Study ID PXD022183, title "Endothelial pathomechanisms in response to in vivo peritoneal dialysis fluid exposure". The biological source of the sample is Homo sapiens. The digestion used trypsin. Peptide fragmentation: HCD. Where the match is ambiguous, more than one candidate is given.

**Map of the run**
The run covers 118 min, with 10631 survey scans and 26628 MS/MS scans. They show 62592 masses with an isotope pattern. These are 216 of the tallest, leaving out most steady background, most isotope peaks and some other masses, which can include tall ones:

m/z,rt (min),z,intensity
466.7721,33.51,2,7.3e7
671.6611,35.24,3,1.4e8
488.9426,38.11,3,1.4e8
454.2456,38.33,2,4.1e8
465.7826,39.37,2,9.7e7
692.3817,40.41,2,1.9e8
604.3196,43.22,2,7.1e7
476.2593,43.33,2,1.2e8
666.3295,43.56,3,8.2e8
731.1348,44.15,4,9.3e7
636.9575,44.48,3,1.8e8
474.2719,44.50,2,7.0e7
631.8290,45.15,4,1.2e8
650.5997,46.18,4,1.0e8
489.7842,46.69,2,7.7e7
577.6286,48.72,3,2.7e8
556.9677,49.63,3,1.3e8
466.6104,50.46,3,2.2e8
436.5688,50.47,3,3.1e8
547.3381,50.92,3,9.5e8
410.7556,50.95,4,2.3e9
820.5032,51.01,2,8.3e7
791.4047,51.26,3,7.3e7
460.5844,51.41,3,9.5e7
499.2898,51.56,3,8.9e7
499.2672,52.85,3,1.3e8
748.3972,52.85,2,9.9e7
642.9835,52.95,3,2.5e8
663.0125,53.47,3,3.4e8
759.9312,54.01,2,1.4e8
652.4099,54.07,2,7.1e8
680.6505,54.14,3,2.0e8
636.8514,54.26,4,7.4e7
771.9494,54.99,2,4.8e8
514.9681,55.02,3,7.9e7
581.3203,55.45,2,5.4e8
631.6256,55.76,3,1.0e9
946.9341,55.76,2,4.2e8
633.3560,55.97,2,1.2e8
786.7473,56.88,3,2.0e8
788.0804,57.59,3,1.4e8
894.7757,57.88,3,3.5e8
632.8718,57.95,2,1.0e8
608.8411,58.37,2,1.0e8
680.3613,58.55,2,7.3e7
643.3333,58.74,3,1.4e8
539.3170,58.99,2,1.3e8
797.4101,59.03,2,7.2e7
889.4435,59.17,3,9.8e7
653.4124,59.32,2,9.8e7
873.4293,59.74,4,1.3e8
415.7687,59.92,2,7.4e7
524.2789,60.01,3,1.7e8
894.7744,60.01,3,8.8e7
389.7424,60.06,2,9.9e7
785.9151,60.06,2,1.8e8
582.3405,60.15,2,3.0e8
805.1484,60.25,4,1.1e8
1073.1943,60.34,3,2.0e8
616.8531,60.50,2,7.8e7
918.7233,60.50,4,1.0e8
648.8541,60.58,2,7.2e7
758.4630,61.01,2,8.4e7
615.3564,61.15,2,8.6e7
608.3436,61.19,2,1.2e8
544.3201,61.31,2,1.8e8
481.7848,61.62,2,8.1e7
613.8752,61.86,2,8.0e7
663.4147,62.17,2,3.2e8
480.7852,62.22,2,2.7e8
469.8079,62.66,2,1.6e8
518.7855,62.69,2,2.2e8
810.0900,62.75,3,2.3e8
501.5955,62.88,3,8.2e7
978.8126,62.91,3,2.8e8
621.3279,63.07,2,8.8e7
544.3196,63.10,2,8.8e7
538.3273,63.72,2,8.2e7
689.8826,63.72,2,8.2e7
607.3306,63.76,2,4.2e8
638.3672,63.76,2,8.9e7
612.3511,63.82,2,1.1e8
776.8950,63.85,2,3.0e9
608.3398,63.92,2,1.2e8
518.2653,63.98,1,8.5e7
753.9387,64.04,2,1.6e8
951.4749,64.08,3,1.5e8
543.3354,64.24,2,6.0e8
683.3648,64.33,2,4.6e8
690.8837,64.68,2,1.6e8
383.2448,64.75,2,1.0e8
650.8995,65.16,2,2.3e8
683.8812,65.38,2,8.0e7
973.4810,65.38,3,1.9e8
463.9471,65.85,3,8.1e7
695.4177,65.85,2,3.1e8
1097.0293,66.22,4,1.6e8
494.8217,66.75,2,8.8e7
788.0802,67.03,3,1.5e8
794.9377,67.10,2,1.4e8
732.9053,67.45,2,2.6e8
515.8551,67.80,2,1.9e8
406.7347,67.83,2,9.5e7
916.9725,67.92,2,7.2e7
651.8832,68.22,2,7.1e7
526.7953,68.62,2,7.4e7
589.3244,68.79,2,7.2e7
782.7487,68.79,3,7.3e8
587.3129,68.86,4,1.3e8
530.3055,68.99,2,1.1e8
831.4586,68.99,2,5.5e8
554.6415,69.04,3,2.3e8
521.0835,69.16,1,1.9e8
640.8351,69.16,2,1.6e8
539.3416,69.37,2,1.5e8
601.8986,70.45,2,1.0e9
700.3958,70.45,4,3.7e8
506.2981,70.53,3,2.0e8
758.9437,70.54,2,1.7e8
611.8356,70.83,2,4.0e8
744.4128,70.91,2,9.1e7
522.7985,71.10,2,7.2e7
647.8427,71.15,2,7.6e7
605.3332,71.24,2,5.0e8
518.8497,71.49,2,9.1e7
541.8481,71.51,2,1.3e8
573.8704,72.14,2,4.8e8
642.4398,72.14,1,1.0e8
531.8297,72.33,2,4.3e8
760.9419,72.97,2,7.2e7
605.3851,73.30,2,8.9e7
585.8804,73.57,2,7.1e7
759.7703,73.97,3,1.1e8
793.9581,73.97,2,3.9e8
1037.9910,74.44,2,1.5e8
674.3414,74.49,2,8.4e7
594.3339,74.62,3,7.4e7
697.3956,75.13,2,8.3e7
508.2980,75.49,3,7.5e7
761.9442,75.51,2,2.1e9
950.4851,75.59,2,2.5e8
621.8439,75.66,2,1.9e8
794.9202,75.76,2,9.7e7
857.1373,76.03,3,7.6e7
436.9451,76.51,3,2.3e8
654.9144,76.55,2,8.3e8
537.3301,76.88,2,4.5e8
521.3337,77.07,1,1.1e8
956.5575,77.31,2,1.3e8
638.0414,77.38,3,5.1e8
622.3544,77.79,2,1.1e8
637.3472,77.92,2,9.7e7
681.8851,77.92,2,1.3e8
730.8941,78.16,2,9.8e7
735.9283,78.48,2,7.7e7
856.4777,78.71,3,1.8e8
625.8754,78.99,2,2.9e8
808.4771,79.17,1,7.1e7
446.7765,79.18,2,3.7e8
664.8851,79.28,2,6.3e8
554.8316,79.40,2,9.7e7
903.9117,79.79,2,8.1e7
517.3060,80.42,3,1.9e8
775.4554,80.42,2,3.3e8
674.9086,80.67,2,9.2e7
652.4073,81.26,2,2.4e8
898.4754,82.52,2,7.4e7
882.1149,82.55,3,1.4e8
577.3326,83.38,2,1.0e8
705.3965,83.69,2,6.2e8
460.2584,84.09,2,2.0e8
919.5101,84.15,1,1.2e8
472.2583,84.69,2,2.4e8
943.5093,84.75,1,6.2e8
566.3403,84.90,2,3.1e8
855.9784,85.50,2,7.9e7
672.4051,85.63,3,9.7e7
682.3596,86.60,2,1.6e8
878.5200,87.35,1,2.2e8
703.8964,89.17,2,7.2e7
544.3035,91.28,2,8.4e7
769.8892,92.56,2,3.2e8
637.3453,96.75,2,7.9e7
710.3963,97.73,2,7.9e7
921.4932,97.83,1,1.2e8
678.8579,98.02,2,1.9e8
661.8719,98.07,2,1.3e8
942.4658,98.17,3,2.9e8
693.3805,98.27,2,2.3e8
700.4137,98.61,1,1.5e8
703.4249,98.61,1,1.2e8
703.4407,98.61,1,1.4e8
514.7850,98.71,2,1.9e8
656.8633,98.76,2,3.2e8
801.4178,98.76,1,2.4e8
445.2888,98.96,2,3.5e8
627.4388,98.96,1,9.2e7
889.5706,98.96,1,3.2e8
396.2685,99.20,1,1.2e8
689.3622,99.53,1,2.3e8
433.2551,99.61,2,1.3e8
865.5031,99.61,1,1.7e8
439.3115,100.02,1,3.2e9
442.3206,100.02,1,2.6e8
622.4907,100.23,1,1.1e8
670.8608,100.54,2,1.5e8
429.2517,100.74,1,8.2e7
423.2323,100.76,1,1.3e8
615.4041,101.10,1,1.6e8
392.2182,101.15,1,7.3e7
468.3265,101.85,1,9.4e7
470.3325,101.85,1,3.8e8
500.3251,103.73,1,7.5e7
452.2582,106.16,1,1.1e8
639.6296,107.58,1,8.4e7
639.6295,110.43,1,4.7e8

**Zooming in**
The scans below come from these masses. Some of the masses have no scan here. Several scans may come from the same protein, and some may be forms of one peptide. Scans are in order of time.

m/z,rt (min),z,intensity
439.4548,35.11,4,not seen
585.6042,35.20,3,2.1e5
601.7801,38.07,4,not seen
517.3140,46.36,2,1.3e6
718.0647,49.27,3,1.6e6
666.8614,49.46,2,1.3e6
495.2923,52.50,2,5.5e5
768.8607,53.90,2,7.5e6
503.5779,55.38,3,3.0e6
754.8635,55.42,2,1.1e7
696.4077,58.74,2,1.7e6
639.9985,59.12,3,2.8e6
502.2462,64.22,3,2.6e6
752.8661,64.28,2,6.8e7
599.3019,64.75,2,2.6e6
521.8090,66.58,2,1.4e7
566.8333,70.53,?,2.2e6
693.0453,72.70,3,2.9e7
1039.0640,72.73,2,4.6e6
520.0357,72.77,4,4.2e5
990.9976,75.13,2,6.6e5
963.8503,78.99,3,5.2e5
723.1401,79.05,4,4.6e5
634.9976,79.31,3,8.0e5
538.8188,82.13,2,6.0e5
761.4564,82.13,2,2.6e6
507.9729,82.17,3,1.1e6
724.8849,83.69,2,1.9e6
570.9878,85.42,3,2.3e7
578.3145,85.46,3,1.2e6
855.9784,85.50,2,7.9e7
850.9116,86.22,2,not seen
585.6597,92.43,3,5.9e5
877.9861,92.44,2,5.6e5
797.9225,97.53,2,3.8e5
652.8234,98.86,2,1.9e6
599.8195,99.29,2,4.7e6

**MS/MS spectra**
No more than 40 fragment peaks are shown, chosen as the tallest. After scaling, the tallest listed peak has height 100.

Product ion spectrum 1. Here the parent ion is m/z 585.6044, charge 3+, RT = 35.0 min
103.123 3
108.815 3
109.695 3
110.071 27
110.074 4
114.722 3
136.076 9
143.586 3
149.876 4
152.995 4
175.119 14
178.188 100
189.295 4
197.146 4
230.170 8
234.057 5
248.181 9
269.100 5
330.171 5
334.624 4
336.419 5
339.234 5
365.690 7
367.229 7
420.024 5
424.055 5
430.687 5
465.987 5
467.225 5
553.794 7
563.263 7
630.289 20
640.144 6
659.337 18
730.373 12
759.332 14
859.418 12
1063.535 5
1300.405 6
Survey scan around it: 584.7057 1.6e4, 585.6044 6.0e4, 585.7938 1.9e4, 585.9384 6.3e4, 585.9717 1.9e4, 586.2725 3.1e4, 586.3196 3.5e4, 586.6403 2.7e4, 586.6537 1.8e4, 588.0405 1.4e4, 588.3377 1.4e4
Interpretation: (tmt)-HYEAEHEYYER (prob. 0.99)
Peak labels:
103.123 3 none
108.815 3 none
109.695 3 none
110.071 27 H immonium
110.074 4 none
114.722 3 none
136.076 9 Y immonium
143.586 3 none
149.876 4 none
152.995 4 none
175.119 14 y1
178.188 100 none
189.295 4 none
197.146 4 none
230.170 8 intact tag
234.057 5 none
248.181 9 none
269.100 5 none
330.171 5 b3^2+
334.624 4 none
336.419 5 none
339.234 5 a1
365.690 7 b4^2+
367.229 7 b1
420.024 5 none
424.055 5 none
430.687 5 none
465.987 5 none
467.225 5 y3
553.794 7 none
563.263 7 b7^2+
630.289 20 y4
640.144 6 none
659.337 18 b3
730.373 12 b4
759.332 14 y5
859.418 12 b5
1063.535 5 none
1300.405 6 none

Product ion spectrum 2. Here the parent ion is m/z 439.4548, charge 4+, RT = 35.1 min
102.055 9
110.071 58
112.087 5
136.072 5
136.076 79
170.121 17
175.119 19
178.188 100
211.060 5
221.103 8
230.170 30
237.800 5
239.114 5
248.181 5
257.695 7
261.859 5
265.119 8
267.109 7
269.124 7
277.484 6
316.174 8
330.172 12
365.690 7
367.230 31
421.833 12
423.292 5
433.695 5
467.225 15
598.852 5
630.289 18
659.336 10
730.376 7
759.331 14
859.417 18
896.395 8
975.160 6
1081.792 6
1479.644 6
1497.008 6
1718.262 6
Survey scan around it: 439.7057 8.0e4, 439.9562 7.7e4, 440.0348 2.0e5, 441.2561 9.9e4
Same neutral mass as scan 1, in a different charge state and at about the same time. The peaks in common include scan 1's b3^2+, b4, b4^2+, b5, y1, y3, y4 and y5.
Interpretation: (tmt)-HYEAEHEYYER (prob. 0.99)
Peak labels:
102.055 9 E immonium
110.071 58 H immonium
112.087 5 R-17 immonium
136.072 5 none
136.076 79 Y immonium
170.121 17 none
175.119 19 y1
178.188 100 none
211.060 5 none
221.103 8 none
230.170 30 intact tag
237.800 5 none
239.114 5 int. EH-28
248.181 5 none
257.695 7 none
261.859 5 none
265.119 8 none
267.109 7 int. EH
269.124 7 none
277.484 6 none
316.174 8 none
330.172 12 b3^2+
365.690 7 b4^2+
367.230 31 b1
421.833 12 none
423.292 5 none
433.695 5 none
467.225 15 y3
598.852 5 none
630.289 18 y4
659.336 10 b3
730.376 7 b4
759.331 14 y5
859.417 18 b5
896.395 8 y6
975.160 6 none
1081.792 6 none
1479.644 6 none
1497.008 6 none
1718.262 6 none

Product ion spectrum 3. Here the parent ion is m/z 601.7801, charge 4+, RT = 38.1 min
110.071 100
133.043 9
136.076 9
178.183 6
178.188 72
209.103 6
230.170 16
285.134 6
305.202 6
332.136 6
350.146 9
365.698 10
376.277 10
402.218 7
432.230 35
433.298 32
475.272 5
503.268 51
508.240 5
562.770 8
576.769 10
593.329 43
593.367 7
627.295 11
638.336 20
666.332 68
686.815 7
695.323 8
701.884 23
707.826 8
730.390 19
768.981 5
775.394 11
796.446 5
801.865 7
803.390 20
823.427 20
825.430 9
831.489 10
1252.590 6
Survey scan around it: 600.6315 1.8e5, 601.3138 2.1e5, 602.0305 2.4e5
Interpretation: (tmt)-SDAYHPDHFNC(cam)THC(cam)GK(tmt) (prob. 0.99)
Peak labels:
110.071 100 H immonium
133.043 9 C(cam) immonium
136.076 9 Y immonium
178.183 6 none
178.188 72 none
209.103 6 none
230.170 16 intact tag
285.134 6 int. HF
305.202 6 none
332.136 6 none
350.146 9 int. HPD
365.698 10 y4^2+
376.277 10 y1
402.218 7 none
432.230 35 b2
433.298 32 y2
475.272 5 a3
503.268 51 b3
508.240 5 b7^2+
562.770 8 none
576.769 10 b8^2+
593.329 43 y3
593.367 7 none
627.295 11 none
638.336 20 a4
666.332 68 b4
686.815 7 y9-17^2+
695.323 8 y9^2+
701.884 23 none
707.826 8 none
730.390 19 y4
768.981 5 none
775.394 11 a5
796.446 5 none
801.865 7 none
803.390 20 b5
823.427 20 none
825.430 9 none
831.489 10 none
1252.590 6 y8

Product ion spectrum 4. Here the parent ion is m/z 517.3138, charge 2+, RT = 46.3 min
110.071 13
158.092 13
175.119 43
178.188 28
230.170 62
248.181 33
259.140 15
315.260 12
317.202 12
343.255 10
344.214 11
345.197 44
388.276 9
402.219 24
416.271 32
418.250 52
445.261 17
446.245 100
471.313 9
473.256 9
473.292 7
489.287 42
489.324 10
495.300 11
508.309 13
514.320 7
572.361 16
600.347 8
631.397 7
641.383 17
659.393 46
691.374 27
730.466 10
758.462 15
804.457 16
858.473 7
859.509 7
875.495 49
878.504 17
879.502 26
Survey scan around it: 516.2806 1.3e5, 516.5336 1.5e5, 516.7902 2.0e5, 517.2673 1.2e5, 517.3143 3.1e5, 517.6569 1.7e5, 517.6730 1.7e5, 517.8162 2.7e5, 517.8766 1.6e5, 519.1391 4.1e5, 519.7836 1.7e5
Interpretation: (tmt)-LGATSVTR (prob. 0.99)
Peak labels:
110.071 13 none
158.092 13 y1-17
175.119 43 y1
178.188 28 none
230.170 62 intact tag
248.181 33 none
259.140 15 y2-17
315.260 12 a1
317.202 12 none
343.255 10 b1
344.214 11 none
345.197 44 none
388.276 9 none
402.219 24 none
416.271 32 none
418.250 52 none
445.261 17 none
446.245 100 none
471.313 9 b3
473.256 9 none
473.292 7 none
489.287 42 none
489.324 10 none
495.300 11 none
508.309 13 precursor-18^2+
514.320 7 none
572.361 16 b4
600.347 8 none
631.397 7 a5
641.383 17 b5-18
659.393 46 b5
691.374 27 y7
730.466 10 a6
758.462 15 b6
804.457 16 none
858.473 7 none
859.509 7 b7
875.495 49 none
878.504 17 none
879.502 26 none

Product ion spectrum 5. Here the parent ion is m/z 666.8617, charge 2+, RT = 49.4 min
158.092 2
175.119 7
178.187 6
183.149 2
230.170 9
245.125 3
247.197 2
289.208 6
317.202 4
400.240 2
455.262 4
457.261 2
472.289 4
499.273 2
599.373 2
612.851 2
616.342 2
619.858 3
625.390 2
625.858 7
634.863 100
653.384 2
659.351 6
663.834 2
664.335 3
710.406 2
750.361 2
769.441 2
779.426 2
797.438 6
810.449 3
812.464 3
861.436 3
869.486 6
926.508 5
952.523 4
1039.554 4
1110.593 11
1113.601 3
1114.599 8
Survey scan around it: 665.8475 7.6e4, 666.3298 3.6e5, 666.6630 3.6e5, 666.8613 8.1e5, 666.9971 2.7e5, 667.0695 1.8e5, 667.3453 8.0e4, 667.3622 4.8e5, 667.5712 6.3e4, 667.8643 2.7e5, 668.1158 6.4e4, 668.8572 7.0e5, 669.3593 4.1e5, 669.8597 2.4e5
Interpretation: (tmt)-SM(ox)GPVGSPLSR (prob. 0.99)
Peak labels:
158.092 2 y1-17
175.119 7 y1
178.187 6 none
183.149 2 none
230.170 9 intact tag
245.125 3 y2-17
247.197 2 none
289.208 6 a1
317.202 4 b1
400.240 2 b2-64
455.262 4 y4-17
457.261 2 b3-64
472.289 4 y4
499.273 2 none
599.373 2 none
612.851 2 none
616.342 2 y6
619.858 3 none
625.390 2 none
625.858 7 none
634.863 100 precursor-64^2+
653.384 2 b5-64
659.351 6 none
663.834 2 none
664.335 3 none
710.406 2 b6-64
750.361 2 none
769.441 2 none
779.426 2 none
797.438 6 b7-64
810.449 3 none
812.464 3 y8
861.436 3 b7
869.486 6 y9
926.508 5 none
952.523 4 y10-64
1039.554 4 none
1110.593 11 none
1113.601 3 none
1114.599 8 none

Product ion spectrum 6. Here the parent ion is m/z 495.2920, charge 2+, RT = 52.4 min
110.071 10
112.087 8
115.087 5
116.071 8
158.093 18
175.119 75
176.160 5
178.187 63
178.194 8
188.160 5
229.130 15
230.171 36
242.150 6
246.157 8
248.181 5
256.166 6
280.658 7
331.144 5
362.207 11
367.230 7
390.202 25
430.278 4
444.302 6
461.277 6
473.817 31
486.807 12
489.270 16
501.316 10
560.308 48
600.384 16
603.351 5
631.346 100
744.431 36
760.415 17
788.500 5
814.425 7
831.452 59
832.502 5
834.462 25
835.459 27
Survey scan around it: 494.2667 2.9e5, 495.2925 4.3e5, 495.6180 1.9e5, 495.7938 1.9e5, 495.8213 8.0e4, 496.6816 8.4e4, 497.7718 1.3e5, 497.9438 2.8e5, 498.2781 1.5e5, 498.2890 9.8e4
Interpretation: (tmt)-C(cam)VAALAR (prob. 0.99)
Peak labels:
110.071 10 none
112.087 8 R-17 immonium
115.087 5 none
116.071 8 none
158.093 18 y1-17
175.119 75 y1
176.160 5 none
178.187 63 none
178.194 8 none
188.160 5 none
229.130 15 y2-17
230.171 36 intact tag
242.150 6 int. VAA
246.157 8 y2
248.181 5 none
256.166 6 int. AAL
280.658 7 none
331.144 5 none
362.207 11 a1
367.230 7 none
390.202 25 b1
430.278 4 y4
444.302 6 none
461.277 6 a2
473.817 31 none
486.807 12 none
489.270 16 b2
501.316 10 y5
560.308 48 b3
600.384 16 y6
603.351 5 a4
631.346 100 b4
744.431 36 b5
760.415 17 none
788.500 5 none
814.425 7 none
831.452 59 none
832.502 5 none
834.462 25 none
835.459 27 none

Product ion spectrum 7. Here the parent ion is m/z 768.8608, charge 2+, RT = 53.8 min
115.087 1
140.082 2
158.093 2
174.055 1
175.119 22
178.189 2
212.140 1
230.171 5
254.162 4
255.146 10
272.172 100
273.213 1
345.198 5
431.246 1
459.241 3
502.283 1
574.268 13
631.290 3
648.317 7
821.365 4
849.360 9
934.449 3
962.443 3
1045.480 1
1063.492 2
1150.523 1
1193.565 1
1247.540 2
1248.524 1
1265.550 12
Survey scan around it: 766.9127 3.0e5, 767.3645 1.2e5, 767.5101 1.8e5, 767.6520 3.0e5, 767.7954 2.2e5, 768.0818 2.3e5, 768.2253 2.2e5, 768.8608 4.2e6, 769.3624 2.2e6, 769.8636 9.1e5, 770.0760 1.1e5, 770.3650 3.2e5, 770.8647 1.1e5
Interpretation: (tmt)-DNDGW(diox)LTSDPR (prob. 0.90)
Peak labels:
115.087 1 none
140.082 2 none
158.093 2 y1-17
174.055 1 none
175.119 22 y1
178.189 2 none
212.140 1 none
230.171 5 intact tag
254.162 4 y2-18
255.146 10 y2-17
272.172 100 y2
273.213 1 none
345.198 5 b1
431.246 1 a2
459.241 3 b2
502.283 1 none
574.268 13 b3
631.290 3 b4
648.317 7 none
821.365 4 a5
849.360 9 b5
934.449 3 a6
962.443 3 b6
1045.480 1 b7-18
1063.492 2 b7
1150.523 1 b8
1193.565 1 none
1247.540 2 b9-18
1248.524 1 b9-17
1265.550 12 b9

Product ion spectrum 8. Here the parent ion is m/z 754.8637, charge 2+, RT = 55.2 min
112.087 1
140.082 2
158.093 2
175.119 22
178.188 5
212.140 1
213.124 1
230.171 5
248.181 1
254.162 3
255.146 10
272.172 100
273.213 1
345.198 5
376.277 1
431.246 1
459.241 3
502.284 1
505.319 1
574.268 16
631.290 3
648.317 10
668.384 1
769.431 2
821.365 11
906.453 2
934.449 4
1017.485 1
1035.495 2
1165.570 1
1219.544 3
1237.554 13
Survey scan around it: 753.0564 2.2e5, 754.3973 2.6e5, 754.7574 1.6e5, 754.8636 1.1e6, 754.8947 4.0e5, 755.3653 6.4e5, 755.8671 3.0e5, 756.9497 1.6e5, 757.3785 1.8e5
Against scan 7, this peptide measures about 27.99 Da lighter. The peaks in common include that scan's b1, b2, b3, b4, y1 and y2. Shifted by that mass: that scan's b5 to 821.365, b6 to 934.449, b7 to 1035.495, b9 to 1237.554.
Interpretation: (tmt)-DNDGW(kyn)LTSDPR (prob. 0.90)
Peak labels:
112.087 1 R-17 immonium
140.082 2 none
158.093 2 y1-17
175.119 22 y1
178.188 5 none
212.140 1 none
213.124 1 none
230.171 5 intact tag
248.181 1 none
254.162 3 y2-18
255.146 10 y2-17
272.172 100 y2
273.213 1 none
345.198 5 b1
376.277 1 none
431.246 1 a2
459.241 3 b2
502.284 1 none
505.319 1 none
574.268 16 b3
631.290 3 b4
648.317 10 none
668.384 1 none
769.431 2 none
821.365 11 b5
906.453 2 a6
934.449 4 b6
1017.485 1 b7-18
1035.495 2 b7
1165.570 1 none
1219.544 3 b9-18
1237.554 13 b9

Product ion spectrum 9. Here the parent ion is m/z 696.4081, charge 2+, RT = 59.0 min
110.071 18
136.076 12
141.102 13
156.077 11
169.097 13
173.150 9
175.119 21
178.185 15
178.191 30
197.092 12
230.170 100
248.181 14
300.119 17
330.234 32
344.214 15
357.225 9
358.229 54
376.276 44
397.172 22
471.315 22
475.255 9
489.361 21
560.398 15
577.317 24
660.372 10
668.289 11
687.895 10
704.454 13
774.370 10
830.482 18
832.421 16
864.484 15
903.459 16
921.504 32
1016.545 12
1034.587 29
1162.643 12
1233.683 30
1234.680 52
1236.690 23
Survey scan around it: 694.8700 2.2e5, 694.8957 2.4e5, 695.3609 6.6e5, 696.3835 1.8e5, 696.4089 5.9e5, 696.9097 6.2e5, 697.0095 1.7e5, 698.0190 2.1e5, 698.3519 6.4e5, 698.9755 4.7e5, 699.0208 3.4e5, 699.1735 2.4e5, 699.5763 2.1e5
Interpretation: (tmt)-QLGC(cam)GSALK(tmt) (prob. 0.99)
Peak labels:
110.071 18 none
136.076 12 none
141.102 13 none
156.077 11 none
169.097 13 none
173.150 9 none
175.119 21 none
178.185 15 none
178.191 30 none
197.092 12 none
230.170 100 intact tag
248.181 14 none
300.119 17 none
330.234 32 a1
344.214 15 y5-17^2+
357.225 9 none
358.229 54 b1
376.276 44 y1
397.172 22 none
471.315 22 b2
475.255 9 none
489.361 21 y2
560.398 15 y3
577.317 24 none
660.372 10 none
668.289 11 none
687.895 10 precursor-17^2+
704.454 13 y5
774.370 10 none
830.482 18 none
832.421 16 b6
864.484 15 y6
903.459 16 b7
921.504 32 y7
1016.545 12 b8
1034.587 29 y8
1162.643 12 none
1233.683 30 none
1234.680 52 none
1236.690 23 none

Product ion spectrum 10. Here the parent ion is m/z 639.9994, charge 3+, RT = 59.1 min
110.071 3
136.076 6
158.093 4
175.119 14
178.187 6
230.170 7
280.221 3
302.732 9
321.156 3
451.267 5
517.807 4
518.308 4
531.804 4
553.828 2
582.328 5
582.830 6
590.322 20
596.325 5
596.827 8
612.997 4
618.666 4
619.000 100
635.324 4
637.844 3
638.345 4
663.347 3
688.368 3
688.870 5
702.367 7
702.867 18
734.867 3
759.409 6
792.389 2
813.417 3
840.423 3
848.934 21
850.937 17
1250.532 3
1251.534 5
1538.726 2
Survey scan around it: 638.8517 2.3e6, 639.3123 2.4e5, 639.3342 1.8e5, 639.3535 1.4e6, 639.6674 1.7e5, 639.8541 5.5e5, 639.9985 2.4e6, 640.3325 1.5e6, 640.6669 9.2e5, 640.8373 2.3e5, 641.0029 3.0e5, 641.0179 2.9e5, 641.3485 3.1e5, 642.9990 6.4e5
Interpretation: (tmt)-K(tmt)W(diox)QEEM(ox)ELYR (prob. 0.40)
Peak labels:
110.071 3 none
136.076 6 Y immonium
158.093 4 y1-17
175.119 14 y1
178.187 6 none
230.170 7 intact tag
280.221 3 none
302.732 9 none
321.156 3 y2-17
451.267 5 y3
517.807 4 none
518.308 4 none
531.804 4 b4^2+
553.828 2 none
582.328 5 none
582.830 6 none
590.322 20 none
596.325 5 b5^2+
596.827 8 none
612.997 4 none
618.666 4 precursor-64^3+
619.000 100 none
635.324 4 none
637.844 3 none
638.345 4 none
663.347 3 y5-64
688.368 3 none
688.870 5 none
702.367 7 none
702.867 18 none
734.867 3 none
759.409 6 none
792.389 2 y6-64
813.417 3 none
840.423 3 none
848.934 21 none
850.937 17 none
1250.532 3 none
1251.534 5 none
1538.726 2 none

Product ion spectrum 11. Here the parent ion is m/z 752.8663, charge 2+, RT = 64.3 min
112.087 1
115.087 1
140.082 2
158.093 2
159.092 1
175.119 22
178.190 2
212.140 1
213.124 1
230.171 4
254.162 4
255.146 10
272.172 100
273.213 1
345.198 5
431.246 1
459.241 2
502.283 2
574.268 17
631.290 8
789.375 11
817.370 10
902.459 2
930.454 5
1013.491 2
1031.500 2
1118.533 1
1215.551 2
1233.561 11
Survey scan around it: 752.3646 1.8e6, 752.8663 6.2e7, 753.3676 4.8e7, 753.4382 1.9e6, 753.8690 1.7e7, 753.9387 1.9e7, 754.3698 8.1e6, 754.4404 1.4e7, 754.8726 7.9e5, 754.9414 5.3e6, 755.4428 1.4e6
Compared with scan 8, the neutral mass is about 3.99 Da lighter. The peaks in common include scan 8's b1, b2, b3, b4, y1 and y2. Moved by the same mass: that scan's b5 to 817.370, b6 to 930.454, b7 to 1031.500, b9 to 1233.561.
Interpretation: (tmt)-DNDGWLTSDPR (prob. 0.99)
Peak labels:
112.087 1 R-17 immonium
115.087 1 none
140.082 2 none
158.093 2 y1-17
159.092 1 W immonium
175.119 22 y1
178.190 2 none
212.140 1 none
213.124 1 none
230.171 4 intact tag
254.162 4 y2-18
255.146 10 y2-17
272.172 100 y2
273.213 1 none
345.198 5 b1
431.246 1 a2
459.241 2 b2
502.283 2 none
574.268 17 b3
631.290 8 b4
789.375 11 a5
817.370 10 b5
902.459 2 a6
930.454 5 b6
1013.491 2 b7-18
1031.500 2 b7
1118.533 1 b8
1215.551 2 b9-18
1233.561 11 b9

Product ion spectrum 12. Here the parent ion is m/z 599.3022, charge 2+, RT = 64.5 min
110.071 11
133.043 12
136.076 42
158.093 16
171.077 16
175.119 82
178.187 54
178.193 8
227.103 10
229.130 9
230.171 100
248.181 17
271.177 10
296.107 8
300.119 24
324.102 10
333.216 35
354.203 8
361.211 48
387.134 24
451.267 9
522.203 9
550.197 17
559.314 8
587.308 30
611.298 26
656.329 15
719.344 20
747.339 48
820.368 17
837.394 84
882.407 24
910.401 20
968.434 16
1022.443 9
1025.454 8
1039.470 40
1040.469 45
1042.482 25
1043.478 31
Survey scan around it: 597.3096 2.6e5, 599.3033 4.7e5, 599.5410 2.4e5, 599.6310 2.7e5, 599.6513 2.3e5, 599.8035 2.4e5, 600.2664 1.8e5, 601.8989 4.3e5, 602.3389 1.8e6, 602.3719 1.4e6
Interpretation: (tmt)-MPEC(cam)YIR (prob. 0.98)
Peak labels:
110.071 11 none
133.043 12 C(cam) immonium
136.076 42 Y immonium
158.093 16 y1-17
171.077 16 none
175.119 82 y1
178.187 54 none
178.193 8 none
227.103 10 int. PE
229.130 9 none
230.171 100 intact tag
248.181 17 none
271.177 10 y2-17
296.107 8 int. C(cam)Y-28
300.119 24 none
324.102 10 int. C(cam)Y
333.216 35 a1
354.203 8 none
361.211 48 b1
387.134 24 int. PEC(cam)
451.267 9 y3
522.203 9 none
550.197 17 int. PEC(cam)Y
559.314 8 a3
587.308 30 b3
611.298 26 y4
656.329 15 none
719.344 20 a4
747.339 48 b4
820.368 17 y6-17
837.394 84 y6
882.407 24 a5
910.401 20 b5
968.434 16 none
1022.443 9 none
1025.454 8 none
1039.470 40 none
1040.469 45 none
1042.482 25 none
1043.478 31 none

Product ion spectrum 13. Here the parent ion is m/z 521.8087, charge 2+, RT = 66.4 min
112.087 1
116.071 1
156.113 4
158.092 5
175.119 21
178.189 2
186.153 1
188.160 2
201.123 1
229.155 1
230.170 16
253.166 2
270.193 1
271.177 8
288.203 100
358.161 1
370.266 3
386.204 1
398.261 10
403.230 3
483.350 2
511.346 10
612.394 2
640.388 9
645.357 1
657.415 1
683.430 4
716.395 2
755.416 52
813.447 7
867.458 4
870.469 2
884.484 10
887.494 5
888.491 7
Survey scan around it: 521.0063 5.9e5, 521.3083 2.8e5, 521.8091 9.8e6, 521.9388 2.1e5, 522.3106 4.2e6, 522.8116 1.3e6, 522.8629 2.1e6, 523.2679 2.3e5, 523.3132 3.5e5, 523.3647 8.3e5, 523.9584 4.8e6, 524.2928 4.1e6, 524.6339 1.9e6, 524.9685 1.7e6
Interpretation: (tmt)-PALEDLR (prob. 0.99)
Peak labels:
112.087 1 R-17 immonium
116.071 1 none
156.113 4 none
158.092 5 y1-17
175.119 21 y1
178.189 2 none
186.153 1 none
188.160 2 none
201.123 1 none
229.155 1 none
230.170 16 intact tag
253.166 2 none
270.193 1 y2-18
271.177 8 y2-17
288.203 100 y2
358.161 1 int. LED
370.266 3 a2
386.204 1 y3-17
398.261 10 b2
403.230 3 y3
483.350 2 a3
511.346 10 b3
612.394 2 a4
640.388 9 b4
645.357 1 y5
657.415 1 none
683.430 4 none
716.395 2 y6
755.416 52 b5
813.447 7 none
867.458 4 none
870.469 2 none
884.484 10 none
887.494 5 none
888.491 7 none

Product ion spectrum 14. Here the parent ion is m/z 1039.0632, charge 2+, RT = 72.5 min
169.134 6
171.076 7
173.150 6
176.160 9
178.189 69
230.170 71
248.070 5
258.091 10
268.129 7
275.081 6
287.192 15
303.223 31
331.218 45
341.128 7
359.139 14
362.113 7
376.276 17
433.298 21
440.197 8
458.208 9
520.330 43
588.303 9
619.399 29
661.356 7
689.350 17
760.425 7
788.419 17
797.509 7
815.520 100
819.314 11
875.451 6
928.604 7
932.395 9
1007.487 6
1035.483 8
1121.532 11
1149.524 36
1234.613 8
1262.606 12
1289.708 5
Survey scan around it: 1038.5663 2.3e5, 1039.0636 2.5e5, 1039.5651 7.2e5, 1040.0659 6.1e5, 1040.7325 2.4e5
Interpretation: (tmt)-TPC(cam)TVSC(cam)NIPVVSGK(tmt) (prob. 0.99)
Peak labels:
169.134 6 none
171.076 7 none
173.150 6 none
176.160 9 none
178.189 69 none
230.170 71 intact tag
248.070 5 int. SC(cam)
258.091 10 int. PC(cam)
268.129 7 none
275.081 6 int. C(cam)N
287.192 15 none
303.223 31 a1
331.218 45 b1
341.128 7 int. PC(cam)T-18
359.139 14 int. PC(cam)T
362.113 7 int. SC(cam)N
376.276 17 y1
433.298 21 y2
440.197 8 none
458.208 9 int. PC(cam)TV
520.330 43 y3
588.303 9 b3
619.399 29 y4
661.356 7 a4
689.350 17 b4
760.425 7 a5
788.419 17 b5
797.509 7 y6-18
815.520 100 y6
819.314 11 none
875.451 6 b6
928.604 7 y7
932.395 9 none
1007.487 6 a7
1035.483 8 b7
1121.532 11 a8
1149.524 36 b8
1234.613 8 a9
1262.606 12 b9
1289.708 5 y10

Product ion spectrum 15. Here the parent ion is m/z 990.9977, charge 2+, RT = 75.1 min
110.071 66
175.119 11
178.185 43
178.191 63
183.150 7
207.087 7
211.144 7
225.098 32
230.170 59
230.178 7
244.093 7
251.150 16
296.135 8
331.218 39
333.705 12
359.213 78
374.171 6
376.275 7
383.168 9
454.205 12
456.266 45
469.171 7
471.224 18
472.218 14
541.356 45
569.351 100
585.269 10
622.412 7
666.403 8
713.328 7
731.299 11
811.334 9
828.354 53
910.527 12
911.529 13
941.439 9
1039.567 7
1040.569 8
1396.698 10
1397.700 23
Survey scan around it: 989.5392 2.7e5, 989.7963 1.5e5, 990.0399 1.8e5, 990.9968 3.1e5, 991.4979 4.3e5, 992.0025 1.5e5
Interpretation: (tmt)-EPLPPFENQDIHSASA (prob. 0.95)
Peak labels:
110.071 66 H immonium
175.119 11 none
178.185 43 none
178.191 63 none
183.150 7 int. PL-28
207.087 7 int. HS-18
211.144 7 int. PL
225.098 32 int. HS
230.170 59 intact tag
230.178 7 none
244.093 7 int. EN
251.150 16 int. IH
296.135 8 int. HSA
331.218 39 a1
333.705 12 none
359.213 78 b1
374.171 6 int. PFE
376.275 7 none
383.168 9 int. HSAS
454.205 12 y5-18
456.266 45 b2
469.171 7 none
471.224 18 int. PPFE
472.218 14 y5
541.356 45 a3
569.351 100 b3
585.269 10 int. PPFEN
622.412 7 none
666.403 8 b4
713.328 7 int. PPFENQ
731.299 11 int. PFENQD
811.334 9 none
828.354 53 none
910.527 12 b6
911.529 13 b6 isotope
941.439 9 none
1039.567 7 b7
1040.569 8 b7 isotope
1396.698 10 b10
1397.700 23 none

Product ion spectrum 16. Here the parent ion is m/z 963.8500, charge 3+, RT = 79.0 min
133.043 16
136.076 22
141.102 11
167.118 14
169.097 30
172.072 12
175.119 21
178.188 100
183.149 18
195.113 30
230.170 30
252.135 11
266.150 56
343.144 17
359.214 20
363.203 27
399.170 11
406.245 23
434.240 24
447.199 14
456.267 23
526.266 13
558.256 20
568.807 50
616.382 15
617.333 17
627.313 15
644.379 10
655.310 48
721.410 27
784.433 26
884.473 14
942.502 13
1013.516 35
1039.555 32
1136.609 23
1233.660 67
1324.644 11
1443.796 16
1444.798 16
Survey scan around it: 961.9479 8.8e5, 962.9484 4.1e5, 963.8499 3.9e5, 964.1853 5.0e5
Interpretation: (tmt)-EPPPAYEPPAPAPLPPPSAPSLQPSR (prob. 0.90)
Peak labels:
133.043 16 none
136.076 22 Y immonium
141.102 11 int. PA-28
167.118 14 int. PP-28
169.097 30 int. PA
172.072 12 none
175.119 21 y1
178.188 100 none
183.149 18 none
195.113 30 int. PP
230.170 30 intact tag
252.135 11 none
266.150 56 int. PPA
343.144 17 none
359.214 20 b1
363.203 27 int. PPPA
399.170 11 none
406.245 23 none
434.240 24 int. PPAPA
447.199 14 none
456.267 23 b2
526.266 13 int. PPPAY
558.256 20 int. PPAYE
568.807 50 y11^2+
616.382 15 none
617.333 17 y12^2+
627.313 15 none
644.379 10 none
655.310 48 int. PPPAYE
721.410 27 b5
784.433 26 y7
884.473 14 b6
942.502 13 y9
1013.516 35 b7
1039.555 32 y10
1136.609 23 y11
1233.660 67 y12
1324.644 11 none
1443.796 16 y14
1444.798 16 y14 isotope

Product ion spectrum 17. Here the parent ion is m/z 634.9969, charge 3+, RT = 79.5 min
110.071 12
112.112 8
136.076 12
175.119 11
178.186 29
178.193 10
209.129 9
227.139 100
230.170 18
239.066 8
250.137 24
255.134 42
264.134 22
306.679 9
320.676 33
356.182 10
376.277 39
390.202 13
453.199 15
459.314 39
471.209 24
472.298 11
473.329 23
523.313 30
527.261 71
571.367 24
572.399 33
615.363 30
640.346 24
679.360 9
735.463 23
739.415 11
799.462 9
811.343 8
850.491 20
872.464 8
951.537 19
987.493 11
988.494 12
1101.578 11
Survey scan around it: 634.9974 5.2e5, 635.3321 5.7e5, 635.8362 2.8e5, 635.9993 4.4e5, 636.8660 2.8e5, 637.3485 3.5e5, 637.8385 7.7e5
Interpretation: (tmt)-C(cam)HLVIDEQPLM(ox)FR (prob. 0.99)
Peak labels:
110.071 12 H immonium
112.112 8 none
136.076 12 none
175.119 11 y1
178.186 29 none
178.193 10 none
209.129 9 none
227.139 100 none
230.170 18 intact tag
239.066 8 none
250.137 24 none
255.134 42 none
264.134 22 b2^2+
306.679 9 none
320.676 33 b3^2+
356.182 10 none
376.277 39 none
390.202 13 b1
453.199 15 none
459.314 39 none
471.209 24 none
472.298 11 none
473.329 23 none
523.313 30 none
527.261 71 b2
571.367 24 none
572.399 33 none
615.363 30 y5-64
640.346 24 b3
679.360 9 y5
735.463 23 none
739.415 11 b4
799.462 9 none
811.343 8 none
850.491 20 none
872.464 8 y7-64
951.537 19 none
987.493 11 y8-64
988.494 12 y8-64 isotope
1101.578 11 none

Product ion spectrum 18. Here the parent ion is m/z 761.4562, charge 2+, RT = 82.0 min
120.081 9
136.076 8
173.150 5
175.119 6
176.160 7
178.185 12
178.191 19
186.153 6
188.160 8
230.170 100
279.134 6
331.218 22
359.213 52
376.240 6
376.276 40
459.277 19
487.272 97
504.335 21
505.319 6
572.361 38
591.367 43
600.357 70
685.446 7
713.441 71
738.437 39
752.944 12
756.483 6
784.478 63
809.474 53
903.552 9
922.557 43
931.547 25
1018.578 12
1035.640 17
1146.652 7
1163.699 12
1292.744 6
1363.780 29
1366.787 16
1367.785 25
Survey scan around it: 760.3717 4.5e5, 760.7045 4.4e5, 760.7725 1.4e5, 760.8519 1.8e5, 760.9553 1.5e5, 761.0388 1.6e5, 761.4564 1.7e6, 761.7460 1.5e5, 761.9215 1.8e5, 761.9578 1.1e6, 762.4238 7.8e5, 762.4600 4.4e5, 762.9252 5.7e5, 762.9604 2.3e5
Interpretation: (tmt)-EQILAFSQK(tmt) (prob. 0.99)
Peak labels:
120.081 9 F immonium
136.076 8 none
173.150 5 none
175.119 6 none
176.160 7 none
178.185 12 none
178.191 19 none
186.153 6 none
188.160 8 none
230.170 100 intact tag
279.134 6 none
331.218 22 a1
359.213 52 b1
376.240 6 none
376.276 40 y1
459.277 19 a2
487.272 97 b2
504.335 21 y2
505.319 6 none
572.361 38 a3
591.367 43 y3
600.357 70 b3
685.446 7 a4
713.441 71 b4
738.437 39 y4
752.944 12 precursor-17^2+
756.483 6 a5
784.478 63 b5
809.474 53 y5
903.552 9 a6
922.557 43 y6
931.547 25 b6
1018.578 12 b7
1035.640 17 y7
1146.652 7 none
1163.699 12 y8
1292.744 6 none
1363.780 29 none
1366.787 16 none
1367.785 25 none

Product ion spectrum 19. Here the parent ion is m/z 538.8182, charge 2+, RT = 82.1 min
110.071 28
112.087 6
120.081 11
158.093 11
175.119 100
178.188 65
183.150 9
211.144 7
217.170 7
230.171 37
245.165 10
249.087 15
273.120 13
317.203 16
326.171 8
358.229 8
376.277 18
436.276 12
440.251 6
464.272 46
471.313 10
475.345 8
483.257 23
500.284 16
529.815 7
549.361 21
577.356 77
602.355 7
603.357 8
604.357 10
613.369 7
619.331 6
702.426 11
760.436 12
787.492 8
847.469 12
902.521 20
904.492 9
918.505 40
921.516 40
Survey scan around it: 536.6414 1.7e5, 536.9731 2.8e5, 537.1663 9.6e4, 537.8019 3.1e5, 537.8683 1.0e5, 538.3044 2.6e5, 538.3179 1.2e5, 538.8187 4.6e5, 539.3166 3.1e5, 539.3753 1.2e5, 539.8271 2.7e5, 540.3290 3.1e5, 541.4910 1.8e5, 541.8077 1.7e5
Interpretation: (tmt)-SFLPLDR (prob. 0.95)
Peak labels:
110.071 28 none
112.087 6 R-17 immonium
120.081 11 F immonium
158.093 11 y1-17
175.119 100 y1
178.188 65 none
183.150 9 int. LP-28
211.144 7 int. LP
217.170 7 none
230.171 37 intact tag
245.165 10 none
249.087 15 none
273.120 13 y2-17
317.203 16 b1
326.171 8 int. PLD
358.229 8 none
376.277 18 none
436.276 12 a2
440.251 6 none
464.272 46 b2
471.313 10 none
475.345 8 none
483.257 23 y4-17
500.284 16 y4
529.815 7 precursor-18^2+
549.361 21 a3
577.356 77 b3
602.355 7 none
603.357 8 none
604.357 10 none
613.369 7 y5
619.331 6 none
702.426 11 none
760.436 12 y6
787.492 8 b5
847.469 12 none
902.521 20 b6
904.492 9 none
918.505 40 none
921.516 40 none

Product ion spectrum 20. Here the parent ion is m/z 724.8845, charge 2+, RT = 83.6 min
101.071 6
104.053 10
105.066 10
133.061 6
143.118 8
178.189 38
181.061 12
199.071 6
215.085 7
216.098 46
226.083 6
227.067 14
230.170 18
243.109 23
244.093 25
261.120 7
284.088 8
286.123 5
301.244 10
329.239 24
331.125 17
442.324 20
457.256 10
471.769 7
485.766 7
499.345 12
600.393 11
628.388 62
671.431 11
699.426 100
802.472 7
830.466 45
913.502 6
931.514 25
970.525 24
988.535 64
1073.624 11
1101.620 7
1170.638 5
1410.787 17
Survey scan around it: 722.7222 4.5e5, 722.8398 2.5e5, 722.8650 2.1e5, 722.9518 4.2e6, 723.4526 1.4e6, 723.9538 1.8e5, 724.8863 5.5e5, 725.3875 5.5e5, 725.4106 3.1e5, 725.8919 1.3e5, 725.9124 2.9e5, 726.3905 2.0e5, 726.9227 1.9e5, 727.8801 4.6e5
Interpretation: (tmt)-VLGEAMTGISQN (prob. 0.99)
Peak labels:
101.071 6 Q immonium
104.053 10 M immonium
105.066 10 none
133.061 6 y1
143.118 8 none
178.189 38 none
181.061 12 none
199.071 6 none
215.085 7 none
216.098 46 int. SQ
226.083 6 none
227.067 14 none
230.170 18 intact tag
243.109 23 y2-18
244.093 25 y2-17
261.120 7 y2
284.088 8 none
286.123 5 none
301.244 10 a1
329.239 24 b1
331.125 17 y3-17
442.324 20 b2
457.256 10 none
471.769 7 none
485.766 7 none
499.345 12 b3
600.393 11 a4
628.388 62 b4
671.431 11 a5
699.426 100 b5
802.472 7 a6
830.466 45 b6
913.502 6 b7-18
931.514 25 b7
970.525 24 b8-18
988.535 64 b8
1073.624 11 a9
1101.620 7 b9
1170.638 5 b10-18
1410.787 17 none

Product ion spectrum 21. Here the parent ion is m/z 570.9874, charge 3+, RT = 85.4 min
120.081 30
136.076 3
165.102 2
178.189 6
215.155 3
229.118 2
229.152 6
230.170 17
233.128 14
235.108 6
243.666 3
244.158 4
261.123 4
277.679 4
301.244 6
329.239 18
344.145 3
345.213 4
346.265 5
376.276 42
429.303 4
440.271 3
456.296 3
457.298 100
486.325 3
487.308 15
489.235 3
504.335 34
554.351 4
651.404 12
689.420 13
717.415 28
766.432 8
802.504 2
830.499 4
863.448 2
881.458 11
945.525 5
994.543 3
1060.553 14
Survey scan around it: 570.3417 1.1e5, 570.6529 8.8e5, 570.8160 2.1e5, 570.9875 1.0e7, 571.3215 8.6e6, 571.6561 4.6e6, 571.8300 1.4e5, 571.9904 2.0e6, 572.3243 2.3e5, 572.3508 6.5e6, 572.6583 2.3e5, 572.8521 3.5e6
Interpretation: (tmt)-VQPYLDDFQK(tmt) (prob. 0.99)
Peak labels:
120.081 30 F immonium
136.076 3 Y immonium
165.102 2 none
178.189 6 none
215.155 3 none
229.118 2 int. LD
229.152 6 none
230.170 17 intact tag
233.128 14 int. PY-28
235.108 6 none
243.666 3 none
244.158 4 y2-17^2+
261.123 4 int. PY
277.679 4 none
301.244 6 a1
329.239 18 b1
344.145 3 int. LDD
345.213 4 none
346.265 5 none
376.276 42 y1
429.303 4 a2
440.271 3 b2-17
456.296 3 none
457.298 100 b2
486.325 3 y2-18
487.308 15 y2-17
489.235 3 int. PYLD
504.335 34 y2
554.351 4 b3
651.404 12 y3
689.420 13 a4
717.415 28 b4
766.432 8 y4
802.504 2 a5
830.499 4 b5
863.448 2 y5-18
881.458 11 y5
945.525 5 b6
994.543 3 y6
1060.553 14 b7

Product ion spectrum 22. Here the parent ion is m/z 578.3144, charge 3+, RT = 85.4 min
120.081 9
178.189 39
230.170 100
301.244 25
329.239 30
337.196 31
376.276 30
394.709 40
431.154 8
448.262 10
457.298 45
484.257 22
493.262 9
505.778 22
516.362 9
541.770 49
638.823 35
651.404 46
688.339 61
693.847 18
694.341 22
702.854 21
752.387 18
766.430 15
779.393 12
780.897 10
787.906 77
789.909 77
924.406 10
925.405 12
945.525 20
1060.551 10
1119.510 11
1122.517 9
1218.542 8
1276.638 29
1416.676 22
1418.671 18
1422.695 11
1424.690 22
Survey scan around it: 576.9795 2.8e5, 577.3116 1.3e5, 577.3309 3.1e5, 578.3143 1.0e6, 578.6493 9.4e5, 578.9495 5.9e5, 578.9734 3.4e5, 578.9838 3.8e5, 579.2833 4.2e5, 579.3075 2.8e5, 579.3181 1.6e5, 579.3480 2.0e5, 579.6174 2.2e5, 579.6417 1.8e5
Interpretation: no reliable match

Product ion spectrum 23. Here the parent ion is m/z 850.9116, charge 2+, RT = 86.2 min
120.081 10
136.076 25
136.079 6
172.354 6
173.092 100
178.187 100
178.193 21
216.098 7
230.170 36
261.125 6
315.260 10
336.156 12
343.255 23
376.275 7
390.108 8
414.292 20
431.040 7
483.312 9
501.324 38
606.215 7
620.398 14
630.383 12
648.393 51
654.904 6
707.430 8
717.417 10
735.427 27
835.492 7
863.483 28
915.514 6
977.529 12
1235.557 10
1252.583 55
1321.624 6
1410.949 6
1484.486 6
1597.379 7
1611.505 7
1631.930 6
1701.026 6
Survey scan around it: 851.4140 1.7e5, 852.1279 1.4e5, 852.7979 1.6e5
Interpretation: (tmt)-IASFSQNC(cam)DIYPG (prob. 0.99)
Peak labels:
120.081 10 F immonium
136.076 25 Y immonium
136.079 6 none
172.354 6 none
173.092 100 y2
178.187 100 none
178.193 21 none
216.098 7 int. SQ
230.170 36 intact tag
261.125 6 int. YP
315.260 10 a1
336.156 12 y3
343.255 23 b1
376.275 7 none
390.108 8 int. NC(cam)D
414.292 20 b2
431.040 7 none
483.312 9 b3-18
501.324 38 b3
606.215 7 none
620.398 14 a4
630.383 12 b4-18
648.393 51 b4
654.904 6 none
707.430 8 a5
717.417 10 b5-18
735.427 27 b5
835.492 7 a6
863.483 28 b6
915.514 6 none
977.529 12 b7
1235.557 10 b9-17
1252.583 55 b9
1321.624 6 none
1410.949 6 none
1484.486 6 none
1597.379 7 none
1611.505 7 none
1631.930 6 none
1701.026 6 none

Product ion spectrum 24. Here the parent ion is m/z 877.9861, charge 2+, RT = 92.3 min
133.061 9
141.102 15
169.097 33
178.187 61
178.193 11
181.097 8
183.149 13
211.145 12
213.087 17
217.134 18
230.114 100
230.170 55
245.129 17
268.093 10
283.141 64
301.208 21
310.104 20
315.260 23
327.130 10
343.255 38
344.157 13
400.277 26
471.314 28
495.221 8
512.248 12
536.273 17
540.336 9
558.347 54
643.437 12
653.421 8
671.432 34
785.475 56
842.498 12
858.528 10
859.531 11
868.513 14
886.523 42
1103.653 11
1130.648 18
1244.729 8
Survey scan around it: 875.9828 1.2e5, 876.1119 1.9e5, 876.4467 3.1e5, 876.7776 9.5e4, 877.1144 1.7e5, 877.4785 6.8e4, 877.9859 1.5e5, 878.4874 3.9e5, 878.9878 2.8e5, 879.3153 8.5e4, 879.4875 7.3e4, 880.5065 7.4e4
Interpretation: (tmt)-AVASLNTPFIPANPN (prob. 0.99)
Peak labels:
133.061 9 y1
141.102 15 int. PA-28
169.097 33 int. PA
178.187 61 none
178.193 11 none
181.097 8 none
183.149 13 int. IP-28
211.145 12 int. IP
213.087 17 y2-17
217.134 18 int. PF-28
230.114 100 y2
230.170 55 intact tag
245.129 17 int. PF
268.093 10 none
283.141 64 int. PAN
301.208 21 b1
310.104 20 none
315.260 23 none
327.130 10 y3-17
343.255 38 none
344.157 13 y3
400.277 26 b2
471.314 28 b3
495.221 8 y5-17
512.248 12 y5
536.273 17 none
540.336 9 b4-18
558.347 54 b4
643.437 12 a5
653.421 8 b5-18
671.432 34 b5
785.475 56 b6
842.498 12 none
858.528 10 a7
859.531 11 none
868.513 14 b7-18
886.523 42 b7
1103.653 11 none
1130.648 18 b9
1244.729 8 none

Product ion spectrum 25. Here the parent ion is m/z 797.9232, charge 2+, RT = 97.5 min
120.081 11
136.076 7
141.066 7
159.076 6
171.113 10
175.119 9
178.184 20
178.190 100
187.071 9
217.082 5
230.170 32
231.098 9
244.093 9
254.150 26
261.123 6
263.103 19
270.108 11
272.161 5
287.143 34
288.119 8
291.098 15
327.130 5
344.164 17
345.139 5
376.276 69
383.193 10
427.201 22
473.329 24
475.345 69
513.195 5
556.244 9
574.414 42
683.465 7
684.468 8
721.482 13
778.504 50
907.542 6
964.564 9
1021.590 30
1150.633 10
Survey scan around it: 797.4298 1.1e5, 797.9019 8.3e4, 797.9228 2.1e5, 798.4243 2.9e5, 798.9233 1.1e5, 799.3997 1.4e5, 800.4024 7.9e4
Interpretation: (ac)-MLGTEGGEGFVVK(tmt) (prob. 0.99)
Peak labels:
120.081 11 F immonium
136.076 7 none
141.066 7 int. GT-18
159.076 6 int. GT
171.113 10 int. LG
175.119 9 none
178.184 20 none
178.190 100 none
187.071 9 int. EG
217.082 5 none
230.170 32 intact tag
231.098 9 int. TE
244.093 9 int. EGG
254.150 26 int. LGT-18
261.123 6 none
263.103 19 none
270.108 11 int. GTE-18
272.161 5 int. LGT
287.143 34 b2
288.119 8 int. GTE
291.098 15 none
327.130 5 none
344.164 17 b3
345.139 5 int. GTEG
376.276 69 y1
383.193 10 none
427.201 22 b4-18
473.329 24 none
475.345 69 y2
513.195 5 none
556.244 9 b5-18
574.414 42 y3
683.465 7 none
684.468 8 none
721.482 13 y4
778.504 50 y5
907.542 6 y6
964.564 9 y7
1021.590 30 y8
1150.633 10 y9

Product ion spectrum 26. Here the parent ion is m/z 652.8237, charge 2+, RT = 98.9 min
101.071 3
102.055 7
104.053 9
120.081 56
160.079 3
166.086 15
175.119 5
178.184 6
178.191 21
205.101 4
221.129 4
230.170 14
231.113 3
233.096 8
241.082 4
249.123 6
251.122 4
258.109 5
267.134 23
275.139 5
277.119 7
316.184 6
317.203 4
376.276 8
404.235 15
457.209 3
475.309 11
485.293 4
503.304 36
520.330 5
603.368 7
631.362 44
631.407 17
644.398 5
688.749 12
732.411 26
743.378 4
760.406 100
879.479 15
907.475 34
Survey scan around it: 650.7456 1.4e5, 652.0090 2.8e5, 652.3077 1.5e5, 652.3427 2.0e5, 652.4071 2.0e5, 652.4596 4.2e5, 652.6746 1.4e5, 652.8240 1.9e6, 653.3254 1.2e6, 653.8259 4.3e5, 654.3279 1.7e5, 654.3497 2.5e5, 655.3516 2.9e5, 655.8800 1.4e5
Interpretation: (tmt)-SSVQEFMTF (prob. 0.99)
Peak labels:
101.071 3 Q immonium
102.055 7 E immonium
104.053 9 M immonium
120.081 56 F immonium
160.079 3 none
166.086 15 y1
175.119 5 none
178.184 6 none
178.191 21 none
205.101 4 int. MT-28
221.129 4 none
230.170 14 intact tag
231.113 3 none
233.096 8 int. MT
241.082 4 none
249.123 6 y2-18
251.122 4 none
258.109 5 int. QE
267.134 23 y2
275.139 5 none
277.119 7 int. EF
316.184 6 none
317.203 4 b1
376.276 8 none
404.235 15 b2
457.209 3 none
475.309 11 a3
485.293 4 b3-18
503.304 36 b3
520.330 5 none
603.368 7 a4
631.362 44 b4
631.407 17 none
644.398 5 none
688.749 12 none
732.411 26 a5
743.378 4 b5-17
760.406 100 b5
879.479 15 a6
907.475 34 b6

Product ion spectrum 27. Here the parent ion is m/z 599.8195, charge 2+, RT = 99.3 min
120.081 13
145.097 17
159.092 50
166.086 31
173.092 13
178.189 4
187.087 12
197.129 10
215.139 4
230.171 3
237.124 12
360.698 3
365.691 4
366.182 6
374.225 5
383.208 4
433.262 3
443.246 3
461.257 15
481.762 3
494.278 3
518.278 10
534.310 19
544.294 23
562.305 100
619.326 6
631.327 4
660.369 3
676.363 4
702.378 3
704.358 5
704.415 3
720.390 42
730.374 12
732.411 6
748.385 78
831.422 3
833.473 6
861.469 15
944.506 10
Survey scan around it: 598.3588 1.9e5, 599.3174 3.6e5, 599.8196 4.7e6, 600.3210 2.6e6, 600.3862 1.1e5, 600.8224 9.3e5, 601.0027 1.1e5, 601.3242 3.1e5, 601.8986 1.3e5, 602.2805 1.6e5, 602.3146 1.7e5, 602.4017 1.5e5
Interpretation: (tmt)-GSSTWLTAF (prob. 0.99)
Peak labels:
120.081 13 F immonium
145.097 17 int. TA-28
159.092 50 W immonium
166.086 31 y1
173.092 13 int. TA
178.189 4 none
187.087 12 none
197.129 10 int. LT-18
215.139 4 int. LT
230.171 3 intact tag
237.124 12 y2
360.698 3 none
365.691 4 none
366.182 6 none
374.225 5 b2
383.208 4 none
433.262 3 a3
443.246 3 b3-18
461.257 15 b3
481.762 3 none
494.278 3 none
518.278 10 none
534.310 19 a4
544.294 23 b4-18
562.305 100 b4
619.326 6 y5-18
631.327 4 none
660.369 3 none
676.363 4 none
702.378 3 none
704.358 5 none
704.415 3 none
720.390 42 a5
730.374 12 b5-18
732.411 6 none
748.385 78 b5
831.422 3 none
833.473 6 a6
861.469 15 b6
944.506 10 b7-18

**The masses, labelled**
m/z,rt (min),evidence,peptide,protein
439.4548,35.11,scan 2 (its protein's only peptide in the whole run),(tmt)-HYEAEHEYYER,EPM2AIP1 (rests on one peptide)
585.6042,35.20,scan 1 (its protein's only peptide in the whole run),(tmt)-HYEAEHEYYER,EPM2AIP1 (rests on one peptide)
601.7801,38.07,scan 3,(tmt)-SDAYHPDHFNC(cam)THC(cam)GK(tmt),LIMS2
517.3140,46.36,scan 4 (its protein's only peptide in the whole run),(tmt)-LGATSVTR,GIMAP1 (rests on one peptide)
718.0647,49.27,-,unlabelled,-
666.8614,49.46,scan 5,(tmt)-SM(ox)GPVGSPLSR,PCK2
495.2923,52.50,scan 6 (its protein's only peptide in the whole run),(tmt)-C(cam)VAALAR,ACOT7L (or a close relative) (rests on one peptide)
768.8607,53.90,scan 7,(tmt)-DNDGW(diox)LTSDPR,FGB
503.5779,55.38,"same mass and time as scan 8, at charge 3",(tmt)-DNDGW(kyn)LTSDPR,FGB
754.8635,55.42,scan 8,(tmt)-DNDGW(kyn)LTSDPR,FGB
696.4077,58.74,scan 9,(tmt)-QLGC(cam)GSALK(tmt),CD163
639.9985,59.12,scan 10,(tmt)-K(tmt)W(diox)QEEM(ox)ELYR (only a guess),"APOA1, if the peptide is right"
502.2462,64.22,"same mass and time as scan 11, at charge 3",(tmt)-DNDGWLTSDPR,FGB
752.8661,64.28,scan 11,(tmt)-DNDGWLTSDPR,FGB
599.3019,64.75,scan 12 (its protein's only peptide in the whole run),(tmt)-MPEC(cam)YIR,LSM4 (rests on one peptide)
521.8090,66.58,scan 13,(tmt)-PALEDLR,APOA1
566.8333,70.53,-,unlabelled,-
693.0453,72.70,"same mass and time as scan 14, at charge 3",(tmt)-TPC(cam)TVSC(cam)NIPVVSGK(tmt),FGB
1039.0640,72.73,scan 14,(tmt)-TPC(cam)TVSC(cam)NIPVVSGK(tmt),FGB
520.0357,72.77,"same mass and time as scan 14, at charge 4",(tmt)-TPC(cam)TVSC(cam)NIPVVSGK(tmt),FGB
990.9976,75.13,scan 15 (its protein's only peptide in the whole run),(tmt)-EPLPPFENQDIHSASA,LPIN1 (rests on one peptide)
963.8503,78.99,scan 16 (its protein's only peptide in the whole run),(tmt)-EPPPAYEPPAPAPLPPPSAPSLQPSR,SCAMP3 (rests on one peptide)
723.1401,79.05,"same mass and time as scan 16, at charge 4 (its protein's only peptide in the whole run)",(tmt)-EPPPAYEPPAPAPLPPPSAPSLQPSR,SCAMP3 (rests on one peptide)
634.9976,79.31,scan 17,(tmt)-C(cam)HLVIDEQPLM(ox)FR,LIMS2
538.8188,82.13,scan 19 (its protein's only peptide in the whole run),(tmt)-SFLPLDR,ACAD10 (rests on one peptide)
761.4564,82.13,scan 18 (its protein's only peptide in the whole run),(tmt)-EQILAFSQK(tmt),CA4 (rests on one peptide)
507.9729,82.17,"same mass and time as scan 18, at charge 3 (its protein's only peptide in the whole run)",(tmt)-EQILAFSQK(tmt),CA4 (rests on one peptide)
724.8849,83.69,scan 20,(tmt)-VLGEAMTGISQN,TLN1
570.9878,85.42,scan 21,(tmt)-VQPYLDDFQK(tmt),APOA1
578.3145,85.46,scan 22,unlabelled,-
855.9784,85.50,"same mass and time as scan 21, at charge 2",(tmt)-VQPYLDDFQK(tmt),APOA1
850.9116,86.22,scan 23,(tmt)-IASFSQNC(cam)DIYPG,KNG1
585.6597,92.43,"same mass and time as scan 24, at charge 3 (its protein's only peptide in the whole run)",(tmt)-AVASLNTPFIPANPN,EPHX2 (rests on one peptide)
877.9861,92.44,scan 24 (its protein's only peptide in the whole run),(tmt)-AVASLNTPFIPANPN,EPHX2 (rests on one peptide)
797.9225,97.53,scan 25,(ac)-MLGTEGGEGFVVK(tmt),HNRNPH1
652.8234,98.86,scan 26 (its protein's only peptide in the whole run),(tmt)-SSVQEFMTF,YKT6 (rests on one peptide)
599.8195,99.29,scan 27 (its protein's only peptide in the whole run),(tmt)-GSSTWLTAF,C4B (rests on one peptide)

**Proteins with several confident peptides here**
- Scans 3 and 17: 2 peptides of LIM and senescent cell antigen-like-containing domain protein 2 (LIMS2, Q7Z4I7). These scans cover residues 143-171 of its 341 residues.
- Scans 7, 8, 11 and 14: 2 peptides of Fibrinogen beta chain (FGB, P02675). These scans cover residues 225-239 and 411-421 of its 491 residues.
- Scans 13 and 21: 2 peptides of Apolipoprotein A-I (APOA1, P02647). These scans cover residues 121-130 and 233-239 of its 267 residues. Scan 10 may belong here too.